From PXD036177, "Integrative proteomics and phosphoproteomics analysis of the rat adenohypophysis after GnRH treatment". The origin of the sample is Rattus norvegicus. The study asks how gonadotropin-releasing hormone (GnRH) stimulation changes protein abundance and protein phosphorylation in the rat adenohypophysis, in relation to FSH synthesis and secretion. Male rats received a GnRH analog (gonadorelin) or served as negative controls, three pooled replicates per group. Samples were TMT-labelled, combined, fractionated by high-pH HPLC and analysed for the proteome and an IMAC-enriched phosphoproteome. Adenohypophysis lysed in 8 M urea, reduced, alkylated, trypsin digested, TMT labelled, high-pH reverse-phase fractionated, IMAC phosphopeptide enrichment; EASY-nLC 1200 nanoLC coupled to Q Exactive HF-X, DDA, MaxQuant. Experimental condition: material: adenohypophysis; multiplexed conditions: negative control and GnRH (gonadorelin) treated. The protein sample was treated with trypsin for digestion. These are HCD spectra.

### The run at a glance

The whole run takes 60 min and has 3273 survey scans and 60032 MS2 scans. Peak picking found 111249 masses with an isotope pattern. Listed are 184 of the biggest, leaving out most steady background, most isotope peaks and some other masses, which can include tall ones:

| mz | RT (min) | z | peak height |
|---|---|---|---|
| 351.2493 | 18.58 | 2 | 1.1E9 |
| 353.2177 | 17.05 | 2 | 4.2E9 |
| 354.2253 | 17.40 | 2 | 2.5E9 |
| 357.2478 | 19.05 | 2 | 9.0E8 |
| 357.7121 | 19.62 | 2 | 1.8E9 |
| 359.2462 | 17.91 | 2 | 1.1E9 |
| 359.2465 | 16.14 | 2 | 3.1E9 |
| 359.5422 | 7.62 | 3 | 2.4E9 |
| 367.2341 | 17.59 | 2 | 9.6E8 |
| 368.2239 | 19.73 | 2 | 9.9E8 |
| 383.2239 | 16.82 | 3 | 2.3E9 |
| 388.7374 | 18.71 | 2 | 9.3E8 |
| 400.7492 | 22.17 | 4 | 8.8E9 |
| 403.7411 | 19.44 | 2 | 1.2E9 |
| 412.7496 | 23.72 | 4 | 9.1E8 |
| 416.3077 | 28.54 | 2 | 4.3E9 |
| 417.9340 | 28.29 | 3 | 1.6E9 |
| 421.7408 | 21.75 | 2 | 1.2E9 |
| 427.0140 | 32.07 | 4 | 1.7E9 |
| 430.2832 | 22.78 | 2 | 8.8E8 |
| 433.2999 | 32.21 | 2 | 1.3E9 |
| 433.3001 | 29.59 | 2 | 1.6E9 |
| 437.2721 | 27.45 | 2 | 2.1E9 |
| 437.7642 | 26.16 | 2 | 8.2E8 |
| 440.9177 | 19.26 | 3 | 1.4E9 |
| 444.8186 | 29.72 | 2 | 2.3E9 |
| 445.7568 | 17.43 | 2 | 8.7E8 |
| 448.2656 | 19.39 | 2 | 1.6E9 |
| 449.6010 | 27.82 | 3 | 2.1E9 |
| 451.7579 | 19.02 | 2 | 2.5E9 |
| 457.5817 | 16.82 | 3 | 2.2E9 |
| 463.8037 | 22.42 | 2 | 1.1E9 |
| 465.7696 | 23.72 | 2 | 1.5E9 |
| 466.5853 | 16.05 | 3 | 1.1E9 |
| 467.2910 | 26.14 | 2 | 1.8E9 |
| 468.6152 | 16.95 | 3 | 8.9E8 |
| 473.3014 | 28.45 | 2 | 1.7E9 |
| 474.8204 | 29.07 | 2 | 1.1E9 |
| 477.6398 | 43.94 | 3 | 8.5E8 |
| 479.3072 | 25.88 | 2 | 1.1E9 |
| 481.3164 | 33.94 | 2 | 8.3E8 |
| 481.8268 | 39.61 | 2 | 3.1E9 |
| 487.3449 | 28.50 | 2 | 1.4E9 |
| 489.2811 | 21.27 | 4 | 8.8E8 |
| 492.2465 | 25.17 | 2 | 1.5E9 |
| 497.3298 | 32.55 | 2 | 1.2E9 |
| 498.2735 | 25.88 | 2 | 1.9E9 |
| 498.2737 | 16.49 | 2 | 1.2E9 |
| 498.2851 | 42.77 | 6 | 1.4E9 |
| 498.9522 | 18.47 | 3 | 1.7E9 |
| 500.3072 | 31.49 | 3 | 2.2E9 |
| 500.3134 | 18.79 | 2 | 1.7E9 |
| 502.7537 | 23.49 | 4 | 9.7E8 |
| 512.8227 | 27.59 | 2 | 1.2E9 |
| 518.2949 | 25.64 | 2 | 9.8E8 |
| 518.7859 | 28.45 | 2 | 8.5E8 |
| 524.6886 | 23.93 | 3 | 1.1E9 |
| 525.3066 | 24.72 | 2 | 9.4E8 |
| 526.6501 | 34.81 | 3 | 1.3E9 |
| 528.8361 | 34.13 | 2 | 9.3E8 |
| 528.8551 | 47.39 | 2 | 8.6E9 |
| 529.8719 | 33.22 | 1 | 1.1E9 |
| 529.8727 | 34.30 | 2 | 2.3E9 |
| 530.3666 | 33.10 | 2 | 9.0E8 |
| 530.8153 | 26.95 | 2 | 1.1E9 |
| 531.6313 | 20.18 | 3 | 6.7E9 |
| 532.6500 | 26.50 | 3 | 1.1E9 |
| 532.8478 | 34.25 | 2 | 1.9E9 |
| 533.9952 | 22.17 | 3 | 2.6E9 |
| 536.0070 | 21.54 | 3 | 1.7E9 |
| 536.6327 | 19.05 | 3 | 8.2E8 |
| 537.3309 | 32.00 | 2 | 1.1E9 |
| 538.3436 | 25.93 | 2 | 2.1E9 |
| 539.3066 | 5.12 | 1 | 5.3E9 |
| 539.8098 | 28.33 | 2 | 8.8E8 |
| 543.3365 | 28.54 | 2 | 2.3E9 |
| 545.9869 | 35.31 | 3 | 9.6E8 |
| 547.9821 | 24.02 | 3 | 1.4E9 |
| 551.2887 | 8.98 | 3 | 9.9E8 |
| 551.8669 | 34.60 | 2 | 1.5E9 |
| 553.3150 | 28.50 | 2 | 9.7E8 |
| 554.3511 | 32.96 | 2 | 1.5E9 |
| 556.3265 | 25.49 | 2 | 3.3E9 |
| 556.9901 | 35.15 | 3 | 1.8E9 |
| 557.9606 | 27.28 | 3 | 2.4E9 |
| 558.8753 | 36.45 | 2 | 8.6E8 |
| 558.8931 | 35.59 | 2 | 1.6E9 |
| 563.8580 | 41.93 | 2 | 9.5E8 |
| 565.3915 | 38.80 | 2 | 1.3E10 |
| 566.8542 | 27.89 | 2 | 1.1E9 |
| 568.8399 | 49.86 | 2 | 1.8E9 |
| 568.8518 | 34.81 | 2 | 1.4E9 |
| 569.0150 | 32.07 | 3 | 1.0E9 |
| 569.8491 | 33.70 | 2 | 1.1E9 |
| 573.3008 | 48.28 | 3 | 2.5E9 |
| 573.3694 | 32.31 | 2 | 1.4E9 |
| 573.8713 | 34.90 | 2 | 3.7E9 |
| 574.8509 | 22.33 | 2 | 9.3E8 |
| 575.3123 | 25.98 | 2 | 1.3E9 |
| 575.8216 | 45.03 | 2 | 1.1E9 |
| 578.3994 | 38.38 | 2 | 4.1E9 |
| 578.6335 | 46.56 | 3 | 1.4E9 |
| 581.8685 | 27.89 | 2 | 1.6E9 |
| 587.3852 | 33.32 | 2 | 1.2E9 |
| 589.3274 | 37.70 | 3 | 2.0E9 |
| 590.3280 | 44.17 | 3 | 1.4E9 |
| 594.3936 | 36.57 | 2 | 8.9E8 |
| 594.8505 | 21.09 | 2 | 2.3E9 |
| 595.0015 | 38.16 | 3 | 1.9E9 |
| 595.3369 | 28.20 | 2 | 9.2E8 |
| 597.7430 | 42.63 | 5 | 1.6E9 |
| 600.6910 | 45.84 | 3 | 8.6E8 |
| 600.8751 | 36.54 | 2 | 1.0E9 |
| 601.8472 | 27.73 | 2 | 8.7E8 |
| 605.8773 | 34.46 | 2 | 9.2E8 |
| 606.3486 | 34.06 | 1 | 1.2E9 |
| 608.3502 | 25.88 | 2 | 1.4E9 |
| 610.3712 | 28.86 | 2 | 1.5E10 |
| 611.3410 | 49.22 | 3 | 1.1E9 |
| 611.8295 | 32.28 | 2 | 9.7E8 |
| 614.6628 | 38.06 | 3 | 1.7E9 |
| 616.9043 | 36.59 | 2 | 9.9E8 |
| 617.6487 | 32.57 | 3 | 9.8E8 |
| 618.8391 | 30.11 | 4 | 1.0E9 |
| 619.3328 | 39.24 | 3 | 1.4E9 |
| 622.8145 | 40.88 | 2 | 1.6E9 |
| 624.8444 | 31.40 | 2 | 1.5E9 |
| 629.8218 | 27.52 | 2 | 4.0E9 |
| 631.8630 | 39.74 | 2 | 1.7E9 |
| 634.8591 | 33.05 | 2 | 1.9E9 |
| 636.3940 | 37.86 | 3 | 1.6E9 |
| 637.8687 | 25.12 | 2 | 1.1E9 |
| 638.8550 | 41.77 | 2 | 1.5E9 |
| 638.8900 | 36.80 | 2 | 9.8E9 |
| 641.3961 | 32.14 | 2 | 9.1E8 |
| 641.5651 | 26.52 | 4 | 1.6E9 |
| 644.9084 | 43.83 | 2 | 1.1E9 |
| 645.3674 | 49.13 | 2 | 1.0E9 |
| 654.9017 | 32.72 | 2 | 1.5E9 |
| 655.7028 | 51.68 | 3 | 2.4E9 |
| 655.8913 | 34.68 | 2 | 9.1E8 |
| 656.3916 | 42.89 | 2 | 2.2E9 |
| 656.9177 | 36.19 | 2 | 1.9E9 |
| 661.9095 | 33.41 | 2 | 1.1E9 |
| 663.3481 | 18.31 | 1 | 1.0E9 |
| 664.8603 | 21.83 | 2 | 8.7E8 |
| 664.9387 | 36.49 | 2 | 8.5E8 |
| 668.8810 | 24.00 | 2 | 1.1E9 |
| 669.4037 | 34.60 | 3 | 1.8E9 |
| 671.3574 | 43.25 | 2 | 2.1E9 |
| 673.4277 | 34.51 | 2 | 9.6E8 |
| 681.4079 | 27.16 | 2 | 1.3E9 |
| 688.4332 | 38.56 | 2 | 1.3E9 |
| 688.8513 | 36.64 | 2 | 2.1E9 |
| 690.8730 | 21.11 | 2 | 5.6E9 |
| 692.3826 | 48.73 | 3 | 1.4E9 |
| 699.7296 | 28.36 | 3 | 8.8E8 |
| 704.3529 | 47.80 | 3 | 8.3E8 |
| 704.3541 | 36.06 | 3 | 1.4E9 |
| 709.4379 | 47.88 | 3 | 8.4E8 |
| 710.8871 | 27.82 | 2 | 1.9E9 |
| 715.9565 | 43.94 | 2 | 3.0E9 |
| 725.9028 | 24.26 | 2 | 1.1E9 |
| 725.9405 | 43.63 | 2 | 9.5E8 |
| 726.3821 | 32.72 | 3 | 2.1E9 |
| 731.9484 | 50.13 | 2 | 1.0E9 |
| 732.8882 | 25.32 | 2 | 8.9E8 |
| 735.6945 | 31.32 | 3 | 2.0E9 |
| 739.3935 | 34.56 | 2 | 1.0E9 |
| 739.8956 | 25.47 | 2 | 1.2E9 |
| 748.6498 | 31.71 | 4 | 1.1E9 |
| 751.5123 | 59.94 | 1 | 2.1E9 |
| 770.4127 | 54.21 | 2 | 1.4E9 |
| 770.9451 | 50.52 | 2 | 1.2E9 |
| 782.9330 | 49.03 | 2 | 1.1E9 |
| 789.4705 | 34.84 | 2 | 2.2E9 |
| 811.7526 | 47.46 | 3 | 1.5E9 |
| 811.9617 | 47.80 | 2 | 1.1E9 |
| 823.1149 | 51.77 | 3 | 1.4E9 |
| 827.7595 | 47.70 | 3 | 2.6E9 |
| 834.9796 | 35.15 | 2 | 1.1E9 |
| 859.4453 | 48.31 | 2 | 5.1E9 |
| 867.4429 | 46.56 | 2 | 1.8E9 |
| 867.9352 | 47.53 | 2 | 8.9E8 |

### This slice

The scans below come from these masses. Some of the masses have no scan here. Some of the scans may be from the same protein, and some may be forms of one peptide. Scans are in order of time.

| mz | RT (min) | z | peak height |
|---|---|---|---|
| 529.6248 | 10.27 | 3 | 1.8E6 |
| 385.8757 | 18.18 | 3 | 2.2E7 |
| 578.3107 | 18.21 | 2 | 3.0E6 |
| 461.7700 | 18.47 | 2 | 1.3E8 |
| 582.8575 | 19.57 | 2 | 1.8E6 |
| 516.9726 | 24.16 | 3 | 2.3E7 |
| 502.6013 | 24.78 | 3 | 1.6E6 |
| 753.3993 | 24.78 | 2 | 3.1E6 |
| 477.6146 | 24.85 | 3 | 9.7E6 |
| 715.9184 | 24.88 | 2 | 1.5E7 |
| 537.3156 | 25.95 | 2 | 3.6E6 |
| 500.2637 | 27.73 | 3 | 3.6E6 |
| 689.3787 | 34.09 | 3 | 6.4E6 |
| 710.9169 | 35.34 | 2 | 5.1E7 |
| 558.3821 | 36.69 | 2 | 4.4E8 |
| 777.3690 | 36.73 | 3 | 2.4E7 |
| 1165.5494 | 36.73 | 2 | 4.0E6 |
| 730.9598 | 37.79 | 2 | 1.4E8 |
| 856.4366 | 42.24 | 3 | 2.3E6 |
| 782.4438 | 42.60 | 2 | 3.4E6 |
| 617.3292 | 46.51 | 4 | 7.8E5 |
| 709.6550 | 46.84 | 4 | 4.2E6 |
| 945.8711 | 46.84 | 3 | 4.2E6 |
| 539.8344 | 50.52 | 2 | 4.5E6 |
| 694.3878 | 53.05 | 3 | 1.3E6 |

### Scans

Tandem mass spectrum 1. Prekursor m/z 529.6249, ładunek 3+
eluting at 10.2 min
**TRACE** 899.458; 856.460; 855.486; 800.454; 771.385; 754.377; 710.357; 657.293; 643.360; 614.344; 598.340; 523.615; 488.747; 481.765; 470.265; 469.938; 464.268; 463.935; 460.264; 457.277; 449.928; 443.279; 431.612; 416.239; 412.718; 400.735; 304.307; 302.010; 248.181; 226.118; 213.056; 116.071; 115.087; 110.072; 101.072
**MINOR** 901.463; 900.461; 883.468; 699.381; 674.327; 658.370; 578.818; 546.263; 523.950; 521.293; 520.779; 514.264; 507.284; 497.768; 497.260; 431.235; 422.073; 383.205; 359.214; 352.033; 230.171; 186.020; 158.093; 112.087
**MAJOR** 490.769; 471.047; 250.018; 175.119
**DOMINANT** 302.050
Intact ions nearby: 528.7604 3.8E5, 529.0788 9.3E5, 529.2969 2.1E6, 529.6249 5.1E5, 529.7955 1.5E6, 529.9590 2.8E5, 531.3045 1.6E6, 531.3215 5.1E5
Peak annotations: y1 +R = 175.119, y4 +AQG = 431.235, y5 +D = 546.263, y6 +Q = 674.327, b6 = 800.454, b6²⁺ = 400.735, b7²⁺ +L = 457.277, b9²⁺ +QD = 578.818, b10²⁺ +A = 614.344, y1-NH3 = 158.093, y6-NH3 = 657.293, b4-NH3 = 598.340, p-H2O³⁺ = 523.615, p-NH3³⁺ = 523.950, immonium Q = 101.072, immonium R-NH3 = 112.087, cleaved tag = 230.171
Top hit: [+229.1629]-RGTAQGLQDAQGR
Confidence: 0.99
Source protein: tRNA endonuclease ANKZF1 (Ankzf1, Q66H85)

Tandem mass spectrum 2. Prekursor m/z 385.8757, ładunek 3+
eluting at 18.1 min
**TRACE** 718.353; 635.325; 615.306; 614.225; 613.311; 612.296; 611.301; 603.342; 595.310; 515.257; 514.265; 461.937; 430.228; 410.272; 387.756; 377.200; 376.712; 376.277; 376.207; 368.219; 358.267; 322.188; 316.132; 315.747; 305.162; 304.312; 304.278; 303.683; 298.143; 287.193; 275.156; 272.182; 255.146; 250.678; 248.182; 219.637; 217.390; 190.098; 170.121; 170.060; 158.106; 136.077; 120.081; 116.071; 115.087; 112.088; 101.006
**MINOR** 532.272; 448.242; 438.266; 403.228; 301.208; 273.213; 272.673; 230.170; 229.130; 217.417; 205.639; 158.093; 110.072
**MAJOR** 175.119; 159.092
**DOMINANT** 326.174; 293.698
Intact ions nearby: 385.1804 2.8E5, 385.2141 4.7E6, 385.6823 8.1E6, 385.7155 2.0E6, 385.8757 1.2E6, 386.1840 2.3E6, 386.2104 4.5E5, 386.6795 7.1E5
Peak annotations: y1 +R = 175.119, y3 +VE = 403.228, y4 +E = 532.272, y5 +W = 718.353, b1 +[+229.1629]-A = 301.208, b2 +H = 438.266, b2²⁺ = 219.637, b4²⁺ +WE = 377.200, y1-NH3 = 158.093, y4-H2O = 514.265, a1 = 273.213, a2 = 410.272, immonium H = 110.072, immonium R-NH3 = 112.088, immonium W = 159.092, cleaved tag = 230.170
Top hit: [+229.1629]-AHWEVER
Confidence: 0.95
Source protein: Striatin-3 (Strn3, P58405)

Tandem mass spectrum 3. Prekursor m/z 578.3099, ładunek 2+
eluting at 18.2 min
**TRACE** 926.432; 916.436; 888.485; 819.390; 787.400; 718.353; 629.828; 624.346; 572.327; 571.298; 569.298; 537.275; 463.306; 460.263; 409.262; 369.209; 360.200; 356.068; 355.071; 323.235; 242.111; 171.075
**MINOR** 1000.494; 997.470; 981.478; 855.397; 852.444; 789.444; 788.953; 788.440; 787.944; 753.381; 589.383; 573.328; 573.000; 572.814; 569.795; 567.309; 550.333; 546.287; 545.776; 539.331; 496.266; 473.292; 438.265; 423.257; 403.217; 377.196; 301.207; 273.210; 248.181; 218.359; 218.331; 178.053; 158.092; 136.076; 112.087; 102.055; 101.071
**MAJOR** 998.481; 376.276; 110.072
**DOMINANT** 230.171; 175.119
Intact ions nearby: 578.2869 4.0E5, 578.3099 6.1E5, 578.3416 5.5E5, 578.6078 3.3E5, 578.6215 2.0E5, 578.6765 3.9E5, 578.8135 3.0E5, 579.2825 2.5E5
The same neutral mass as scan 2, at another charge and at about the same time. The peaks in common include that scan's b1, b2, b4²⁺, y1 and y5.
Peak annotations: y1 +R = 175.119, y5 = 718.353, y6 +H = 855.397, b1 +[+229.1629]-A = 301.207, b2 +H = 438.265, b3 +W = 624.346, b4 +E = 753.381, b4²⁺ = 377.196, b5 +V = 852.444, y1-NH3 = 158.092, a1 = 273.210, p-H2O²⁺ = 569.298, p-NH3²⁺ = 569.795, immonium E = 102.055, immonium H = 110.072, immonium R-NH3 = 112.087, cleaved tag = 230.171
Top hit: [+229.1629]-AHWEVER
Confidence: 0.98
Source protein: Striatin-3 (Strn3, P58405)

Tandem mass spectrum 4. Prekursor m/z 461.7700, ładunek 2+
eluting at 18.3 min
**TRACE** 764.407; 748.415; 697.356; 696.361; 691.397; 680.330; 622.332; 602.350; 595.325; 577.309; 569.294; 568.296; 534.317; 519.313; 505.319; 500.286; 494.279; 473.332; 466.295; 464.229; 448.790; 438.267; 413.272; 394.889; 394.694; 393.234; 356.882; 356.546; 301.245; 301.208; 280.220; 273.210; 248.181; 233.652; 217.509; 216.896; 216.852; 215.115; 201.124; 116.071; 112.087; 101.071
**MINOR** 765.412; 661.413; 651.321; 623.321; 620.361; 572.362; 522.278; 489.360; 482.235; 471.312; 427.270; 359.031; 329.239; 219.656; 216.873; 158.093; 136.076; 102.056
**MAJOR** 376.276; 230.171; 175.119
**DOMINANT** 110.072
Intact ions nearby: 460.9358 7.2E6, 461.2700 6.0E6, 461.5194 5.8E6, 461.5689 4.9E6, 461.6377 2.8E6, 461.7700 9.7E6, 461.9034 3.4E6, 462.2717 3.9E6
Peak annotations: y1 +R = 175.119, y6 = 622.332, b1 +[+229.1629]-A = 301.208, b3 +AF = 519.313, b4 +T = 620.361, b5 +A = 691.397, b6 +G = 748.415, y1-NH3 = 158.093, y2-NH3 = 215.115, b4-H2O = 602.350, a1 = 273.210, immonium R-NH3 = 112.087, cleaved tag = 230.171
Top hit: [+229.1629]-AAFTAGR
Confidence: 0.90
Source protein: Enolase-phosphatase E1 (Enoph1, Q5PPH0)

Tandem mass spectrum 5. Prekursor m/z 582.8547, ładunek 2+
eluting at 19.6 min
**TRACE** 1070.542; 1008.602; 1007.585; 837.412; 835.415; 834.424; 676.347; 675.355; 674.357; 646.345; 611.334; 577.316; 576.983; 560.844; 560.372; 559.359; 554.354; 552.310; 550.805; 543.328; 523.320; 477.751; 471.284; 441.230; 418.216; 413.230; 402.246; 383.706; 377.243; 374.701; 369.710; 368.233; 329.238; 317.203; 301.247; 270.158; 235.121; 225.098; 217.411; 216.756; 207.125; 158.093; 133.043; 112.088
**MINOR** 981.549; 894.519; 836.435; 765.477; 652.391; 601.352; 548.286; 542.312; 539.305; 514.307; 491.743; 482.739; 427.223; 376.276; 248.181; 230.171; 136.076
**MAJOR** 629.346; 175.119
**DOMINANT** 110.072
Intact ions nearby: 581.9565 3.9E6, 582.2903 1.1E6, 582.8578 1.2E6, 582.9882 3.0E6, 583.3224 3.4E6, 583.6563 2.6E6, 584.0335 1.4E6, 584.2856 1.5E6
Peak annotations: y1 +R = 175.119, y5 = 543.328, b1 +[+229.1629]-V = 329.238, b3 +GH = 523.320, y1-NH3 = 158.093, y3-NH3 = 368.233, a1 = 301.247, immonium H = 110.072, immonium R-NH3 = 112.088, cleaved tag = 230.171
Top hit: [+229.1629]-VGHVGTPLR
Confidence: 0.90
Source protein: Extracellular matrix organizing protein FRAS1 (Fras1, A0A8I6AIZ0)

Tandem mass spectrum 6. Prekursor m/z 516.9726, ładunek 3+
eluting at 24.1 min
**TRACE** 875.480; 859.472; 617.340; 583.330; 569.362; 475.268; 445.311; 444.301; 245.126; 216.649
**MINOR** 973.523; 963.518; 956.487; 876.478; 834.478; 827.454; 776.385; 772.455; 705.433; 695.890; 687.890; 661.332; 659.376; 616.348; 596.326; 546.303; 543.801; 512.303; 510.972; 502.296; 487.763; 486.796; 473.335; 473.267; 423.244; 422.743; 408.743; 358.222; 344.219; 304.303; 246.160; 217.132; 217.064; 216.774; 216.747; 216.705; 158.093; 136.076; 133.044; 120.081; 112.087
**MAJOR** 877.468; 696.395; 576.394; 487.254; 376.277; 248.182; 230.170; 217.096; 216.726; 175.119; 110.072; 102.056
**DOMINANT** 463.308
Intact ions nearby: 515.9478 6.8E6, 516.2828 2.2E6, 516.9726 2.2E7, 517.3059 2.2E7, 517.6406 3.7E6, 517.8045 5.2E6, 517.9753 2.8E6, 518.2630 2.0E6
Peak annotations: y1 +K[+229.1629] = 376.277, y2 +S = 463.308, y3 +L = 576.394, y4 +E = 705.433, y5 +E = 834.478, y6 +E = 963.518, b4²⁺ = 358.222, b5²⁺ +E = 422.743, b6 +E = 973.523, b6²⁺ = 487.254, b7²⁺ +L = 543.801, y4-H2O²⁺ = 344.219, y5-H2O²⁺ = 408.743, y6-H2O²⁺ = 473.267, b3-NH3 = 569.362, b5-NH3 = 827.454, b6-NH3 = 956.487, p-H2O³⁺ = 510.972, immonium E = 102.056, immonium R-NH3 = 112.087, cleaved tag = 230.170, b5²⁺ isotope = 423.244
Top hit: [+229.1629]-RTVEEELSK[+229.1629]
Confidence: 0.99
Source protein: Protein phosphatase inhibitor 2 (Ppp1r2, P50411)

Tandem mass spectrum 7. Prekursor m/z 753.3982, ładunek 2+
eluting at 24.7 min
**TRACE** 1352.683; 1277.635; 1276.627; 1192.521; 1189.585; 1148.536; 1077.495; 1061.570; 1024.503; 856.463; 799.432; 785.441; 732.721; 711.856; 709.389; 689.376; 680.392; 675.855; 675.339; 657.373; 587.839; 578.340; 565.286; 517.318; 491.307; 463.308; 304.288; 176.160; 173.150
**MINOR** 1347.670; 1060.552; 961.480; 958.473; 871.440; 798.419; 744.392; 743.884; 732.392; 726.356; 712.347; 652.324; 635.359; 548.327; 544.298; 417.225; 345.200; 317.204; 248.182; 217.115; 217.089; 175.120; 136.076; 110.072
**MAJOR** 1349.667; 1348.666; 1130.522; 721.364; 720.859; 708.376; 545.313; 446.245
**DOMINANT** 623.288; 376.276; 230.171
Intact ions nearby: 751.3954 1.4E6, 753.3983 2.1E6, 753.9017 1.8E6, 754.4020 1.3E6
Peak annotations: y1 +K[+229.1629] = 376.276, y2 +D = 491.307, y3 +G = 548.327, y4 +S = 635.359, y5 +Y = 798.419, y6 +Y = 961.480, y7 +V = 1060.552, y8 +E = 1189.585, b1 +[+229.1629]-S = 317.204, b2 +E = 446.245, b3 +V = 545.313, b4 +Y = 708.376, b5 +Y = 871.440, b6 +S = 958.473, b8 +GD = 1130.522, a3 = 517.318, p-H2O²⁺ = 744.392, immonium Y = 136.076, cleaved tag = 230.171
Top hit: [+229.1629]-SEVYYSGDK[+229.1629]
Confidence: 0.99
Source protein: Coagulation factor XIII B chain (F13b, B1H260)

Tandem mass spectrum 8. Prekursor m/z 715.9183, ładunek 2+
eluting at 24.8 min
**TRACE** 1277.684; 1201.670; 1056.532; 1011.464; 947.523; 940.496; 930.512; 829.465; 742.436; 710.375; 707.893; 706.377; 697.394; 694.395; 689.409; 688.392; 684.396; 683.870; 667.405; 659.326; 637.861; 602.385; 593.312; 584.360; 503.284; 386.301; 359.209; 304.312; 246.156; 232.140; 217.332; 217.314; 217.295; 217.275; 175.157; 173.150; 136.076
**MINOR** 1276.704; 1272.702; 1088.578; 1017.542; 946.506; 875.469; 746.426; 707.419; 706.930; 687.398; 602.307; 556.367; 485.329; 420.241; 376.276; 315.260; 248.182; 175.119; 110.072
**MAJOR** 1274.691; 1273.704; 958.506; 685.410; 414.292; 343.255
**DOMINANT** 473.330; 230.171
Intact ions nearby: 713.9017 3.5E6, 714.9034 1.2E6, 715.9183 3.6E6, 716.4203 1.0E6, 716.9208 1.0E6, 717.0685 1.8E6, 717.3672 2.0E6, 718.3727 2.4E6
Peak annotations: y1 +K[+229.1629] = 376.276, y2 +P = 473.330, y4 +SE = 689.409, y5 +G = 746.426, y6 +E = 875.469, y7 +A = 946.506, y8 +A = 1017.542, y9 +A = 1088.578, b1 +[+229.1629]-L = 343.255, b2 +A = 414.292, b3 +A = 485.329, b4 +A = 556.367, b5 +E = 685.410, b6 +G = 742.436, b7 +S = 829.465, b8 +E = 958.506, y3-H2O = 584.360, b5-H2O = 667.405, b8-H2O = 940.496, a1 = 315.260, a2 = 386.301, a8 = 930.512, cleaved tag = 230.171
Top hit: [+229.1629]-LAAAEGSEPK[+229.1629]
Confidence: 0.99
Source protein: Protein phosphatase inhibitor 2 (Ppp1r2, P50411)

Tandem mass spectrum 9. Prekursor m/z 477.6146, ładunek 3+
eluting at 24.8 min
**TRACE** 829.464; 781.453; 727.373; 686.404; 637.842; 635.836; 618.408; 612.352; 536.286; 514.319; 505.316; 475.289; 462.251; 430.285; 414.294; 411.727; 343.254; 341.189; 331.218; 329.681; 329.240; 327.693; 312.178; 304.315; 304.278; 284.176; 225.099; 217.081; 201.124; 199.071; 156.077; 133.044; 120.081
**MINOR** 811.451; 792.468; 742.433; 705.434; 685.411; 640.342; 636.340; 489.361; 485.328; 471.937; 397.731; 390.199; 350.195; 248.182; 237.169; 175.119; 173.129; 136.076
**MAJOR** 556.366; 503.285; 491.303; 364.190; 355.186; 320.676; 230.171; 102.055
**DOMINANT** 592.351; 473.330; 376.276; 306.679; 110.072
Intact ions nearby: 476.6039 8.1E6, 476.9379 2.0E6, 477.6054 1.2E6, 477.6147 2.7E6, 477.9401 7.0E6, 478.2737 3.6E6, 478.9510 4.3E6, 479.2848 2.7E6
The same neutral mass as scan 8, at another charge and at about the same time. Shared peaks include that scan's b2, b3, b4, b5, b6, b7, y1 and y2.
Peak annotations: y1 +K[+229.1629] = 376.276, y2 +P = 473.330, y2²⁺ = 237.169, b1 +[+229.1629]-L = 343.254, b2 +A = 414.294, b3 +A = 485.328, b4 +A = 556.366, b5 +E = 685.411, b6 +G = 742.433, b7 +S = 829.464, y9-NH3²⁺ = 536.286, b7-H2O = 811.451, p-NH3³⁺ = 471.937, immonium E = 102.055, cleaved tag = 230.171
Top hit: [+229.1629]-LAAAEGSEPK[+229.1629]
Confidence: 0.99
Source protein: Protein phosphatase inhibitor 2 (Ppp1r2, P50411)
Probable second peptide in the scan: [+229.1629]-C[+57.0215]LHSLTDK[+229.1629] (3+), giving y2 = 491.303, b2 = 503.285, y3 = 592.351, b3 = 640.342, y4 = 705.434, y5 = 792.468

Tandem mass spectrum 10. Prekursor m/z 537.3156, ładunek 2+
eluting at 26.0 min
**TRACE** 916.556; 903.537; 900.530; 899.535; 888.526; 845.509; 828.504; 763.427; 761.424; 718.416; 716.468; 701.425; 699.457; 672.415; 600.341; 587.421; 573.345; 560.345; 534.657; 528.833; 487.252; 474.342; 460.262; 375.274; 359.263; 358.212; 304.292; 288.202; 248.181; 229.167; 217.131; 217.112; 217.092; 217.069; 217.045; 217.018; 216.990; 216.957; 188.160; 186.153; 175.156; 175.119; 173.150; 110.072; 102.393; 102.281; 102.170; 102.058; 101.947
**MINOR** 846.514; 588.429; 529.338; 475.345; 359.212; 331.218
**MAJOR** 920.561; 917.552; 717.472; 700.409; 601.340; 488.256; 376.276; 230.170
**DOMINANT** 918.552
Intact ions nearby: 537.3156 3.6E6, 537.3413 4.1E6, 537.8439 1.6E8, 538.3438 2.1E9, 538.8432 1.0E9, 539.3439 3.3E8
Peak annotations: nothing assigned
Top hit: unassigned

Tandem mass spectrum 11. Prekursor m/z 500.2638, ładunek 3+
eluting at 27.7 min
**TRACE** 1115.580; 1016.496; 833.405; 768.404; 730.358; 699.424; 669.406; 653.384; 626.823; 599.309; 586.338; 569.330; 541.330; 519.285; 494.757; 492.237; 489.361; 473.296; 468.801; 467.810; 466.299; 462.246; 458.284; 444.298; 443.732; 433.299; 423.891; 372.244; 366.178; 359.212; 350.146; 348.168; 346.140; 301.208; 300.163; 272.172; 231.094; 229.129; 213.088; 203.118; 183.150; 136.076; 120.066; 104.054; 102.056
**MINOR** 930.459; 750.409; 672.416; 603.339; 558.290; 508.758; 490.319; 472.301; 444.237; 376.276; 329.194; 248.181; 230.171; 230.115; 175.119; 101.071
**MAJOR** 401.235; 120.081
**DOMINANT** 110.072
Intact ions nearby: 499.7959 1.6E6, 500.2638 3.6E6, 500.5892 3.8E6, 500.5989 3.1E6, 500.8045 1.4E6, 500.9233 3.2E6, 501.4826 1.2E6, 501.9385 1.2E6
Peak annotations: y1 +R = 175.119, y3 +WT = 462.246, y4 +H = 599.309, y6 +SF = 833.405, y7 +P = 930.459, b2 +[+229.1629]-GN = 401.235, b4 +PA = 569.330, y3-H2O = 444.237, a4 = 541.330, immonium H = 110.072, immonium F = 120.081, cleaved tag = 230.171
Top hit: [+229.1629]-GNPAPSFHWTR
Confidence: 0.99
Source protein: Neurofascin (Nfasc, P97685)

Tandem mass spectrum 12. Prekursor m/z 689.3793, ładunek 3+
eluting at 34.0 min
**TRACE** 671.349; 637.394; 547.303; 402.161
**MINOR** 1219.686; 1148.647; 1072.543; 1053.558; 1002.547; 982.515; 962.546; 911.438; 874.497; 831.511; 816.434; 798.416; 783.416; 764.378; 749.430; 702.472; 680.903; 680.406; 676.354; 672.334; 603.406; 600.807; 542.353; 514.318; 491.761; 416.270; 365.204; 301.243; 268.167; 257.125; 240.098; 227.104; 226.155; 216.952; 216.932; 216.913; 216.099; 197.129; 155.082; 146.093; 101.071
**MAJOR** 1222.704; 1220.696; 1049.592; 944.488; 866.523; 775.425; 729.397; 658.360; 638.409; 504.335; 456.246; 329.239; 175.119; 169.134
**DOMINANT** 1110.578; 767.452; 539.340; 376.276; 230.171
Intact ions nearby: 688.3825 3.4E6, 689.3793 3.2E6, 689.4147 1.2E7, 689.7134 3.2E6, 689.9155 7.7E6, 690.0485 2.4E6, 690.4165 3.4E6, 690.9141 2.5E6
Peak annotations: y1 +K[+229.1629] = 376.276, y2 +Y = 539.340, y3 +V = 638.409, y4 +E = 767.452, y5 +V = 866.523, b4 = 658.360, b5 +A = 729.397, b6 +S = 816.434, b7 +Q = 944.488, b8 +Q = 1072.543, b6-H2O = 798.416, internal QVEV = 456.246, immonium Q = 101.071, cleaved tag = 230.171
Top hit: [+229.1629]-GELEASQQQVEVYK[+229.1629]
Confidence: 0.99
Source protein: GRIP and coiled-coil domain-containing protein 2 (Gcc2, D3ZZL9)

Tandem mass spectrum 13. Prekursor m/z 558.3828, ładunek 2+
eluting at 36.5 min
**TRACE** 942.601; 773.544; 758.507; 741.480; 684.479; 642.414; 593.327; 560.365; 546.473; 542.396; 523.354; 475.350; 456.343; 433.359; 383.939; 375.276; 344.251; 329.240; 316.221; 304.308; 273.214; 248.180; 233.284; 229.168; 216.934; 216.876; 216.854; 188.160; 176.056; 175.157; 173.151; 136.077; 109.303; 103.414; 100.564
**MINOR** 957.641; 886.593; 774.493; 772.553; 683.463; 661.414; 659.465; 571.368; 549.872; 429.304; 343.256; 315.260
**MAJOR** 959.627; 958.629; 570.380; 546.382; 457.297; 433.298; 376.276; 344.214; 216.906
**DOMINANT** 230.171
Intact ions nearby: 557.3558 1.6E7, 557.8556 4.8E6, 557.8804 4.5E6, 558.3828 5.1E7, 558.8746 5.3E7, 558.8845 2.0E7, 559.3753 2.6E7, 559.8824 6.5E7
Peak annotations: nothing assigned
Top hit: no confident match

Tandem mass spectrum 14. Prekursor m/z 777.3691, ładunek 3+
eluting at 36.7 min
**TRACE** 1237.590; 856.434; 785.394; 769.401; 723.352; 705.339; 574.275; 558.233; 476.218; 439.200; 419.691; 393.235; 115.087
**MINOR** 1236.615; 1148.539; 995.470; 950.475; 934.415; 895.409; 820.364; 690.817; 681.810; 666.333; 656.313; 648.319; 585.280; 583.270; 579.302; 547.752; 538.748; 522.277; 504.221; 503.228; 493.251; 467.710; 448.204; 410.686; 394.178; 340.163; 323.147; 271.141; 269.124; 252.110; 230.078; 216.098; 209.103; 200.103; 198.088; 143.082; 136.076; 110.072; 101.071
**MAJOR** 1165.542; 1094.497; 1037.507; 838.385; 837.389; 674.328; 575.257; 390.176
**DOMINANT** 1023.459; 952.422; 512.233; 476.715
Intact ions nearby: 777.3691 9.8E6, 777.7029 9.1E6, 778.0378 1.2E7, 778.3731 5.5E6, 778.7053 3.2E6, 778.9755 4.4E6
Peak annotations: y3 +HAY = 390.176, y4 +N = 504.221, y5 +A = 575.257, y6 +V = 674.328, y7 +Y = 837.389, y8 +L = 950.475, y9 +S = 1037.507, y11 +AQ = 1236.615, b1 +[+229.1629]-Y = 393.235, b2 +E = 522.277, b3 +G = 579.302, b4 +S = 666.333, b5 +G = 723.352, b6 +D = 838.385, b7 +G = 895.409, b8 +G = 952.422, b9 +A = 1023.459, b10 +A = 1094.497, b11 +A = 1165.542, y5-NH3 = 558.233, y7-NH3²⁺ = 410.686, y10-NH3 = 1148.539, y10-H2O²⁺ = 574.275, b4-H2O = 648.319, b5-H2O = 705.339, b6-H2O = 820.364, b8-H2O = 934.415, a9 = 995.470, internal AA-CO = 115.087, internal AA = 143.082, internal QS-H2O = 198.088, internal AQ = 200.103, internal HA = 209.103, internal QS = 216.098, internal GDG = 230.078, internal NH = 252.110, internal AAQ = 271.141, internal ANH = 323.147, immonium Q = 101.071, immonium H = 110.072, immonium Y = 136.076
Top hit: [+229.1629]-YEGSGDGGAAAQSLYVANHAY
Confidence: 0.99
Source protein: Fructose-bisphosphate aldolase C (Aldoc, P09117)

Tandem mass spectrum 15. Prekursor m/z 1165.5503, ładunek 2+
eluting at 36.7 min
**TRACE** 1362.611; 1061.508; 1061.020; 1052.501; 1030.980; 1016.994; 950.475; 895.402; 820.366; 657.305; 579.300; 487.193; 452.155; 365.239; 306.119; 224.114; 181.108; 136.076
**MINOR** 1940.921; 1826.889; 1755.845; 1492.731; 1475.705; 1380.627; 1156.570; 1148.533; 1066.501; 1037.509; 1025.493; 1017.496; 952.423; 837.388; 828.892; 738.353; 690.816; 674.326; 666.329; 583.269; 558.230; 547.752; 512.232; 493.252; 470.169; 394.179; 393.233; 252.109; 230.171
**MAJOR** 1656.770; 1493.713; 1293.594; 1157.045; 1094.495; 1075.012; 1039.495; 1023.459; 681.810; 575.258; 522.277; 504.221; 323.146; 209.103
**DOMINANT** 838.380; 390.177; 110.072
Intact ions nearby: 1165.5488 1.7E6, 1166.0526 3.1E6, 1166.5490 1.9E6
The same neutral mass as scan 14, in a different charge state and at about the same time. The peaks in common include scan 14's b10, y3, y4, y5, y6, y7, y8 and y9.
Peak annotations: y3 +HAY = 390.177, y4 +N = 504.221, y5 +A = 575.258, y6 +V = 674.326, y7 +Y = 837.388, y8 +L = 950.475, y9 +S = 1037.509, y15 = 1492.731, b1 +[+229.1629]-Y = 393.233, b2 +E = 522.277, b3 +G = 579.300, b4 +S = 666.329, b6 +GD = 838.380, b7 +G = 895.402, b8 +G = 952.423, b9 +A = 1023.459, b10 +A = 1094.495, b12 +AQ = 1293.594, b13 +S = 1380.627, b14 +L = 1493.713, b15 +Y = 1656.770, b16 +V = 1755.845, b17 +A = 1826.889, b18 +N = 1940.921, b19²⁺ +H = 1039.495, b20²⁺ +A = 1075.012, y4-NH3 = 487.193, y5-NH3 = 558.230, y6-NH3 = 657.305, y10-NH3 = 1148.533, y15-NH3²⁺ = 738.353, b6-H2O = 820.366, b13-H2O = 1362.611, b14-H2O = 1475.705, b19-NH3²⁺ = 1030.980, b20-NH3²⁺ = 1066.501, a1 = 365.239, p-NH3²⁺ = 1157.045, internal HA-CO = 181.108, internal HA = 209.103, internal NH-CO = 224.114, internal NH = 252.109, internal ANH = 323.146, immonium H = 110.072, immonium Y = 136.076, cleaved tag = 230.171
Top hit: [+229.1629]-YEGSGDGGAAAQSLYVANHAY
Confidence: 0.99
Source protein: Fructose-bisphosphate aldolase C (Aldoc, P09117)

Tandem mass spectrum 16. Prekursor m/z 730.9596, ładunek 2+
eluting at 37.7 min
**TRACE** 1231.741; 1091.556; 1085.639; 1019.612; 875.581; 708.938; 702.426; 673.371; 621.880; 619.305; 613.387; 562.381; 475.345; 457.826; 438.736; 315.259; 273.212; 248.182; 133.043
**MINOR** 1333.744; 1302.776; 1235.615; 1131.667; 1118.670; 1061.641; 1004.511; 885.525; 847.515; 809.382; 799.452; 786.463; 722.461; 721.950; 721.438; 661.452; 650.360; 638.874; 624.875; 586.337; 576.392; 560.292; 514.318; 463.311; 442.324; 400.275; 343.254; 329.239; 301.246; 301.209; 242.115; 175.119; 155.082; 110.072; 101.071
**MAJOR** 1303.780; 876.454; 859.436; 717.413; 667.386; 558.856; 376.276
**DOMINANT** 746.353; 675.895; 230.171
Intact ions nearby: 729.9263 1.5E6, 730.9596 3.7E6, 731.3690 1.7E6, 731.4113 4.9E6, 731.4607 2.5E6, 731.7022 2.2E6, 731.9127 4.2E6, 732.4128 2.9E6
Peak annotations: y1 +K[+229.1629] = 376.276, y2 +V = 475.345, y3 +T = 576.392, y6 +SLV = 875.581, y8 +GE = 1061.641, b1 +[+229.1629]-A = 301.209, b2 +V = 400.275, b4 +GE = 586.337, b5 +S = 673.371, b6 +L = 786.463, b7 +V = 885.525, b9 +TV = 1085.639, a1 = 273.212, p-H2O²⁺ = 721.950, cleaved tag = 230.171
Top hit: [+229.1629]-AVGESLVTVK[+229.1629]
Confidence: 0.99
Source protein: GRIP and coiled-coil domain-containing protein 2 (Gcc2, D3ZZL9)

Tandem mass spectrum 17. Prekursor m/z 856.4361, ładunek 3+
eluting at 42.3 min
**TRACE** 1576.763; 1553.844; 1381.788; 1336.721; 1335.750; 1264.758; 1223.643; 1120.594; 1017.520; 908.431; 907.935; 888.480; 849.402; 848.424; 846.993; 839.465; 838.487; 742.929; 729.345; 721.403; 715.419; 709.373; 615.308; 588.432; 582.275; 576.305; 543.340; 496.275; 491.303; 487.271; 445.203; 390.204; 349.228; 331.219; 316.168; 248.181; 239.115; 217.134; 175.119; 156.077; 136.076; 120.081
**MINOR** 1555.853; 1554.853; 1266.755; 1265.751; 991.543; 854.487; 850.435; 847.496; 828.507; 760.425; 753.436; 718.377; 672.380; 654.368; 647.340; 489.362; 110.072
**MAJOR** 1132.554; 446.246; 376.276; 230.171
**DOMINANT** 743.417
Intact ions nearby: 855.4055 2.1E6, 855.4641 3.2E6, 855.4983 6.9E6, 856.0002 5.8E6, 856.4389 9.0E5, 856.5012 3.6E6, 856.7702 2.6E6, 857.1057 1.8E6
Peak annotations: y1 +K[+229.1629] = 376.276, y2 +D = 491.303, y3 +Y = 654.368, y4 +V = 753.436, y5 +T = 854.487, y6 +H = 991.543, y6²⁺ = 496.275, y7 +E = 1120.594, y10²⁺ +PFA = 718.377, b1 +[+229.1629]-C[+57.0215] = 390.204, b3 +SV = 576.305, b4 +A = 647.340, b5 +L = 760.425, b6 +Q = 888.480, b7 +E = 1017.520, b8 +D = 1132.554, b12 = 1576.763, b14²⁺ +HT = 907.935, y6-H2O²⁺ = 487.271, y10-H2O²⁺ = 709.373, p-H2O³⁺ = 850.435, internal HT = 239.115, internal PFA = 316.168, immonium H = 110.072, immonium F = 120.081, immonium Y = 136.076, cleaved tag = 230.171, b14²⁺ isotope = 908.431
Top hit: [+229.1629]-C[+57.0215]SVALQEDPFAEHTVYDK[+229.1629]
Confidence: 0.99
Source protein: GRIP and coiled-coil domain-containing protein 2 (Gcc2, D3ZZL9)

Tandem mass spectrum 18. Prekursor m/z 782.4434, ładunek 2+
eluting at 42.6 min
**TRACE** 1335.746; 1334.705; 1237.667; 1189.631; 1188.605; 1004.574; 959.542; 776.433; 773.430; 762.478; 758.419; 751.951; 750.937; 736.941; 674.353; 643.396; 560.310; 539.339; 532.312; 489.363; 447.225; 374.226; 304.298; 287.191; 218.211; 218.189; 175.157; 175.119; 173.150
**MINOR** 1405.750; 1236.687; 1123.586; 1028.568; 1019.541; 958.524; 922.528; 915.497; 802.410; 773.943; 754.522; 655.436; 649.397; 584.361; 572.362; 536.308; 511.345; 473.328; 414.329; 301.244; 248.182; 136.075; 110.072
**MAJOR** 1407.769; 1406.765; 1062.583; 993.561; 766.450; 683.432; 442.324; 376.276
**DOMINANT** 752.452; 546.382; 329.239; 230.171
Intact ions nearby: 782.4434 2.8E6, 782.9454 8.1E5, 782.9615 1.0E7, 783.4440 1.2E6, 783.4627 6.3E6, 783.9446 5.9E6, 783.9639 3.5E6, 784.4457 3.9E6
Peak annotations: y1 +K[+229.1629] = 376.276, y2 +C[+57.0215] = 536.308, y3 +L = 649.397, y4 +L = 762.478, y6 +NQ = 1004.574, b1 +[+229.1629]-G = 287.191, b2 +C[+57.0215] = 447.225, b3 +I = 560.310, b4 +N = 674.353, b5 +Q = 802.410, b6 +L = 915.497, b7 +L = 1028.568, b8 +C[+57.0215] = 1188.605, a3 = 532.312, p-H2O²⁺ = 773.430, cleaved tag = 230.171
Top hit: [+229.1629]-GC[+57.0215]INQLLC[+57.0215]K[+229.1629]
Confidence: 0.99
Source protein: Selenoprotein P (Selenop, P25236)

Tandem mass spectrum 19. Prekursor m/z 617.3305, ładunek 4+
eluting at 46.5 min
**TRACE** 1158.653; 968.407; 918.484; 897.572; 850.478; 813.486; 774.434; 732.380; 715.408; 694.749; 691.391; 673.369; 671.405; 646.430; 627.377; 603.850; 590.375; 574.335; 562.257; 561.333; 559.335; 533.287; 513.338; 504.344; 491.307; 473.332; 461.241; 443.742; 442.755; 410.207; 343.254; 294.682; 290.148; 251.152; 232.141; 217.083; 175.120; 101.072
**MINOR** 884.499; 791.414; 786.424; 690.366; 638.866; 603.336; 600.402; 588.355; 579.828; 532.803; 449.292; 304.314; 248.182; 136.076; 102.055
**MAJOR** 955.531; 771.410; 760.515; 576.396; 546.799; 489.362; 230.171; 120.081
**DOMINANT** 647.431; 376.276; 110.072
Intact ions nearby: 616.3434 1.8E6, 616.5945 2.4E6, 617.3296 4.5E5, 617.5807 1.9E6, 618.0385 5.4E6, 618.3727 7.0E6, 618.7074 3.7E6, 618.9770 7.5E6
Peak annotations: y1 +K[+229.1629] = 376.276, y2 +H = 513.338, y3 +N = 627.377, y5 +SV = 813.486, y8 +PFT = 1158.653, y8²⁺ = 579.828, b4 = 690.366, b5 +T = 791.414, immonium E = 102.055, immonium H = 110.072, immonium F = 120.081, cleaved tag = 230.171
Top hit: [+229.1629]-SPFETITDSTPFTSVNHK[+229.1629]
Confidence: 0.90
Source protein: Extracellular matrix organizing protein FRAS1 (Fras1, A0A8I6AIZ0)
Probable second peptide in the scan: [+229.1629]-ELSPDIAHLASLK[+229.1629] (3+), giving y2 = 489.362, y3 = 576.396, y4 = 647.431, y5 = 760.515, b5 = 771.410, b6 = 884.499, y6 = 897.572, b7 = 955.531

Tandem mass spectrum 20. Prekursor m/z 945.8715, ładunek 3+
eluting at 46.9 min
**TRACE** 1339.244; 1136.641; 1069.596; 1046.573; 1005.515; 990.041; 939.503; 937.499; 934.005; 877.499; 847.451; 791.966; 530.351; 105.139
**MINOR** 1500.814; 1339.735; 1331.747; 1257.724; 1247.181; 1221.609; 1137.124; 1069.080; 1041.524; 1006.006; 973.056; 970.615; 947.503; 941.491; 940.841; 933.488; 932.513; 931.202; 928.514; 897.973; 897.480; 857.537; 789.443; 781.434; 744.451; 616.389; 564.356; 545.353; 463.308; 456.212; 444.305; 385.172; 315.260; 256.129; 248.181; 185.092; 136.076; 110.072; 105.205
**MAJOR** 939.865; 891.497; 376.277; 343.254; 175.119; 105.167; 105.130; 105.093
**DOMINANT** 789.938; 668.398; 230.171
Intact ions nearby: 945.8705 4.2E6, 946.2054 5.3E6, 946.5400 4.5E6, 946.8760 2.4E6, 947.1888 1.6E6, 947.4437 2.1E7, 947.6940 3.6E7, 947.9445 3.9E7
Peak annotations: y1 +R = 175.119, y4 +LIY = 564.356, y7 +PTE = 891.497, y9²⁺ +SK[+229.1629] = 668.398, y11²⁺ +QD = 789.938, y12²⁺ +D = 847.451, y13²⁺ +T = 897.973, y14²⁺ +A = 933.488, y15²⁺ +L = 990.041, y16²⁺ +L = 1046.573, y20²⁺ = 1247.181, b1 +[+229.1629]-I = 343.254, b2 +T = 444.305, b3 +T = 545.353, b4 +A = 616.389, b5 +Q = 744.451, b6 +L = 857.537, b7 +L = 970.615, b10 +ATD = 1257.724, b12 +QD = 1500.814, b14²⁺ +SK[+229.1629] = 973.056, b17²⁺ +PTE = 1136.641, y11-NH3²⁺ = 781.434, y18-H2O²⁺ = 1137.124, a1 = 315.260, p-H2O³⁺ = 939.865, immonium Y = 136.076, cleaved tag = 230.171
Top hit: [+229.1629]-ITTAQLLATDQDSK[+229.1629]PTELIYR
Confidence: 0.99
Source protein: Extracellular matrix organizing protein FRAS1 (Fras1, A0A8I6AIZ0)

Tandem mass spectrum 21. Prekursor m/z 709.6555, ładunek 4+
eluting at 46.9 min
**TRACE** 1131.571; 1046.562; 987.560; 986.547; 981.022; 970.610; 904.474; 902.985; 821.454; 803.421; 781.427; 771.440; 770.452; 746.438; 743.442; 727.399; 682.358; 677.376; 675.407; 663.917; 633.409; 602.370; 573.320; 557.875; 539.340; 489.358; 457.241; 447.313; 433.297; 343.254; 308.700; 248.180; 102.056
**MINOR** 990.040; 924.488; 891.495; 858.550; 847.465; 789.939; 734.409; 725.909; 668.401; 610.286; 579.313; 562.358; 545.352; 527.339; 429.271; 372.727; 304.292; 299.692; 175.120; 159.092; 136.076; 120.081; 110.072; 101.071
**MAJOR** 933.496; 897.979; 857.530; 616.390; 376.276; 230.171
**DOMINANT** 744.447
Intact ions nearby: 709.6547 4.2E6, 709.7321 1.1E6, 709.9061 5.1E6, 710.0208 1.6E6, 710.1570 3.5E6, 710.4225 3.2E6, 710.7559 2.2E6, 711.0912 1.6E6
Same neutral mass as scan 20, at another charge and at about the same time. Shared peaks include that scan's y1, y7, y9²⁺, y11²⁺, y12²⁺, y13²⁺, y14²⁺ and y15²⁺.
Peak annotations: y1 +R = 175.120, y7 = 891.495, y9²⁺ +SK[+229.1629] = 668.401, y10²⁺ +D = 725.909, y11²⁺ +Q = 789.939, y12²⁺ +D = 847.465, y13²⁺ +T = 897.979, y14²⁺ +A = 933.496, y15²⁺ +L = 990.040, b1 +[+229.1629]-I = 343.254, b3 +TT = 545.352, b4 +A = 616.390, b5 +Q = 744.447, b6 +L = 857.530, b7 +L = 970.610, y11-NH3²⁺ = 781.427, y14-H2O²⁺ = 924.488, y15-H2O²⁺ = 981.022, b3-H2O = 527.339, immonium Q = 101.071, immonium E = 102.056, immonium Y = 136.076, cleaved tag = 230.171
Top hit: [+229.1629]-ITTAQLLATDQDSK[+229.1629]PTELIYR
Confidence: 0.99
Source protein: Extracellular matrix organizing protein FRAS1 (Fras1, A0A8I6AIZ0)

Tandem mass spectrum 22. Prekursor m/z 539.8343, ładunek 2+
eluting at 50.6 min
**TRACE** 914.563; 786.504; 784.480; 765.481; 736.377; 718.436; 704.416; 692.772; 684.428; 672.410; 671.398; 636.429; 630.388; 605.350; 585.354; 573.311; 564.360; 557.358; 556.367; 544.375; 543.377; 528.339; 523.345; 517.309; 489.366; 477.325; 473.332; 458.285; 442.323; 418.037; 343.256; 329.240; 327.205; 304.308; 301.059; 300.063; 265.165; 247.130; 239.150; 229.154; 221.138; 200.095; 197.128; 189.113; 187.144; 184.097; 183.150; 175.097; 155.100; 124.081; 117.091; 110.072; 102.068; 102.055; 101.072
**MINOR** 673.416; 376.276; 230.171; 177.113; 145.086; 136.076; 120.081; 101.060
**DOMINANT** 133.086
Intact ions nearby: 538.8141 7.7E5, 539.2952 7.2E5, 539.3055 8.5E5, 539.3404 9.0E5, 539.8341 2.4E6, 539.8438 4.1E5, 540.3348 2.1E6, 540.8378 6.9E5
Peak annotations: nothing assigned
Top hit: no confident match

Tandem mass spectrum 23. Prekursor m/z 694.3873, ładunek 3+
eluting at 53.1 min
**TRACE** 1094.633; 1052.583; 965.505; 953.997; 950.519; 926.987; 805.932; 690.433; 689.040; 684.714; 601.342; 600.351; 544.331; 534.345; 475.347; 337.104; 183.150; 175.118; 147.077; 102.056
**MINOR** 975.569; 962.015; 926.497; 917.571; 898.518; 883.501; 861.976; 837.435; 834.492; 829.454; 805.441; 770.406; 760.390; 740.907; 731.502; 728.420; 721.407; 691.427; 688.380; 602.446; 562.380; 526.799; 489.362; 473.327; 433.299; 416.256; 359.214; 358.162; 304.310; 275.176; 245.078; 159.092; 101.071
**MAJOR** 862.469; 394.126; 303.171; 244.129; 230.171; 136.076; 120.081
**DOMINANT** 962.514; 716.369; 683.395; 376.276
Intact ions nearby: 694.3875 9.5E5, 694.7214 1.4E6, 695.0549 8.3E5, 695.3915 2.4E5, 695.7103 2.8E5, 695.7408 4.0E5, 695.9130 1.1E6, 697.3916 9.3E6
Peak annotations: y1 +K[+229.1629] = 376.276, y2 +V = 475.347, y3 +S = 562.380, y4 +E = 691.427, y7 +PLE[+21.9819] = 1052.583, y7²⁺ = 526.799, y10²⁺ +LLS = 683.395, y11²⁺ +D = 740.907, y12²⁺ +E = 805.441, y13²⁺ +L = 861.976, b1 +[+229.1629]-E = 359.214, b3 +LE = 601.342, b4 +D = 716.369, b5 +L = 829.454, p-H2O³⁺ = 688.380, internal LED = 358.162, immonium E = 102.056, cleaved tag = 230.171
Top hit: [+229.1629]-ELEDLLSPLEESVK[+229.1629] with a sodium ion in place of a proton (+21.982 Da) (unlocalised)
Confidence: 0.90
Source protein: Nuclear pore glycoprotein p62 (Nup62, P17955)

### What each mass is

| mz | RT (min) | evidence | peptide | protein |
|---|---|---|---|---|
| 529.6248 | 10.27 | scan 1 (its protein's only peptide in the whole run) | [+229.1629]-RGTAQGLQDAQGR | Ankzf1 (rests on one peptide) |
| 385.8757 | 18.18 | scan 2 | [+229.1629]-AHWEVER | Strn3 |
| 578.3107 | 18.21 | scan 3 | [+229.1629]-AHWEVER | Strn3 |
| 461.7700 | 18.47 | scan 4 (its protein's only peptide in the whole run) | [+229.1629]-AAFTAGR | Enoph1 (rests on one peptide) |
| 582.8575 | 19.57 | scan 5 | [+229.1629]-VGHVGTPLR | Fras1 |
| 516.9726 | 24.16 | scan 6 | [+229.1629]-RTVEEELSK[+229.1629] | Ppp1r2 |
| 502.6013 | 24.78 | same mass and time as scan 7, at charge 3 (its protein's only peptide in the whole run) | [+229.1629]-SEVYYSGDK[+229.1629] | F13b (rests on one peptide) |
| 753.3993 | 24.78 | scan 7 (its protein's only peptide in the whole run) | [+229.1629]-SEVYYSGDK[+229.1629] | F13b (rests on one peptide) |
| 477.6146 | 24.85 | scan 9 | [+229.1629]-LAAAEGSEPK[+229.1629] | Ppp1r2 |
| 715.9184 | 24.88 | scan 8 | [+229.1629]-LAAAEGSEPK[+229.1629] | Ppp1r2 |
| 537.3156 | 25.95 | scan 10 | unknown | - |
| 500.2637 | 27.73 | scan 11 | [+229.1629]-GNPAPSFHWTR | Nfasc |
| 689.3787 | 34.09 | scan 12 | [+229.1629]-GELEASQQQVEVYK[+229.1629] | Gcc2 |
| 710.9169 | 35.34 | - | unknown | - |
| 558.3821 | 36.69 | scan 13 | unknown | - |
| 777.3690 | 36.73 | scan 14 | [+229.1629]-YEGSGDGGAAAQSLYVANHAY | Aldoc |
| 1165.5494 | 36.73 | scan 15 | [+229.1629]-YEGSGDGGAAAQSLYVANHAY | Aldoc |
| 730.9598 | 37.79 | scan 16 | [+229.1629]-AVGESLVTVK[+229.1629] | Gcc2 |
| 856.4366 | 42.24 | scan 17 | [+229.1629]-C[+57.0215]SVALQEDPFAEHTVYDK[+229.1629] | Gcc2 |
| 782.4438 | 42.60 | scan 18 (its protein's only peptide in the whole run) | [+229.1629]-GC[+57.0215]INQLLC[+57.0215]K[+229.1629] | Selenop (rests on one peptide) |
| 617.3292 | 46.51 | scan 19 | [+229.1629]-SPFETITDSTPFTSVNHK[+229.1629] | Fras1 |
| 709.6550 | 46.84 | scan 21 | [+229.1629]-ITTAQLLATDQDSK[+229.1629]PTELIYR | Fras1 |
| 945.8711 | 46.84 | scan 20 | [+229.1629]-ITTAQLLATDQDSK[+229.1629]PTELIYR | Fras1 |
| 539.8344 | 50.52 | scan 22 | unknown | - |
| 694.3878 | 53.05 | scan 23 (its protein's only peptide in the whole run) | [+229.1629]-ELEDLLSPLEESVK[+229.1629] with a sodium ion in place of a proton (+21.982 Da) (unlocalised) | Nup62 (rests on one peptide) |

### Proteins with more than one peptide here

- Scans 5, 19, 20 and 21: 3 peptides of Extracellular matrix organizing protein FRAS1 (Fras1, A0A8I6AIZ0). These scans cover residues 2220-2240, 3245-3262 and 3285-3293 of its 4014 residues.
- Scans 6, 8 and 9: 2 peptides of Protein phosphatase inhibitor 2 (Ppp1r2, P50411). These scans cover residues 34-42 and 104-113 of its 205 residues.
- Scans 12, 16 and 17: 3 peptides of GRIP and coiled-coil domain-containing protein 2 (Gcc2, D3ZZL9). These scans cover residues 311-328, 775-784 and 1242-1255 of its 1679 residues.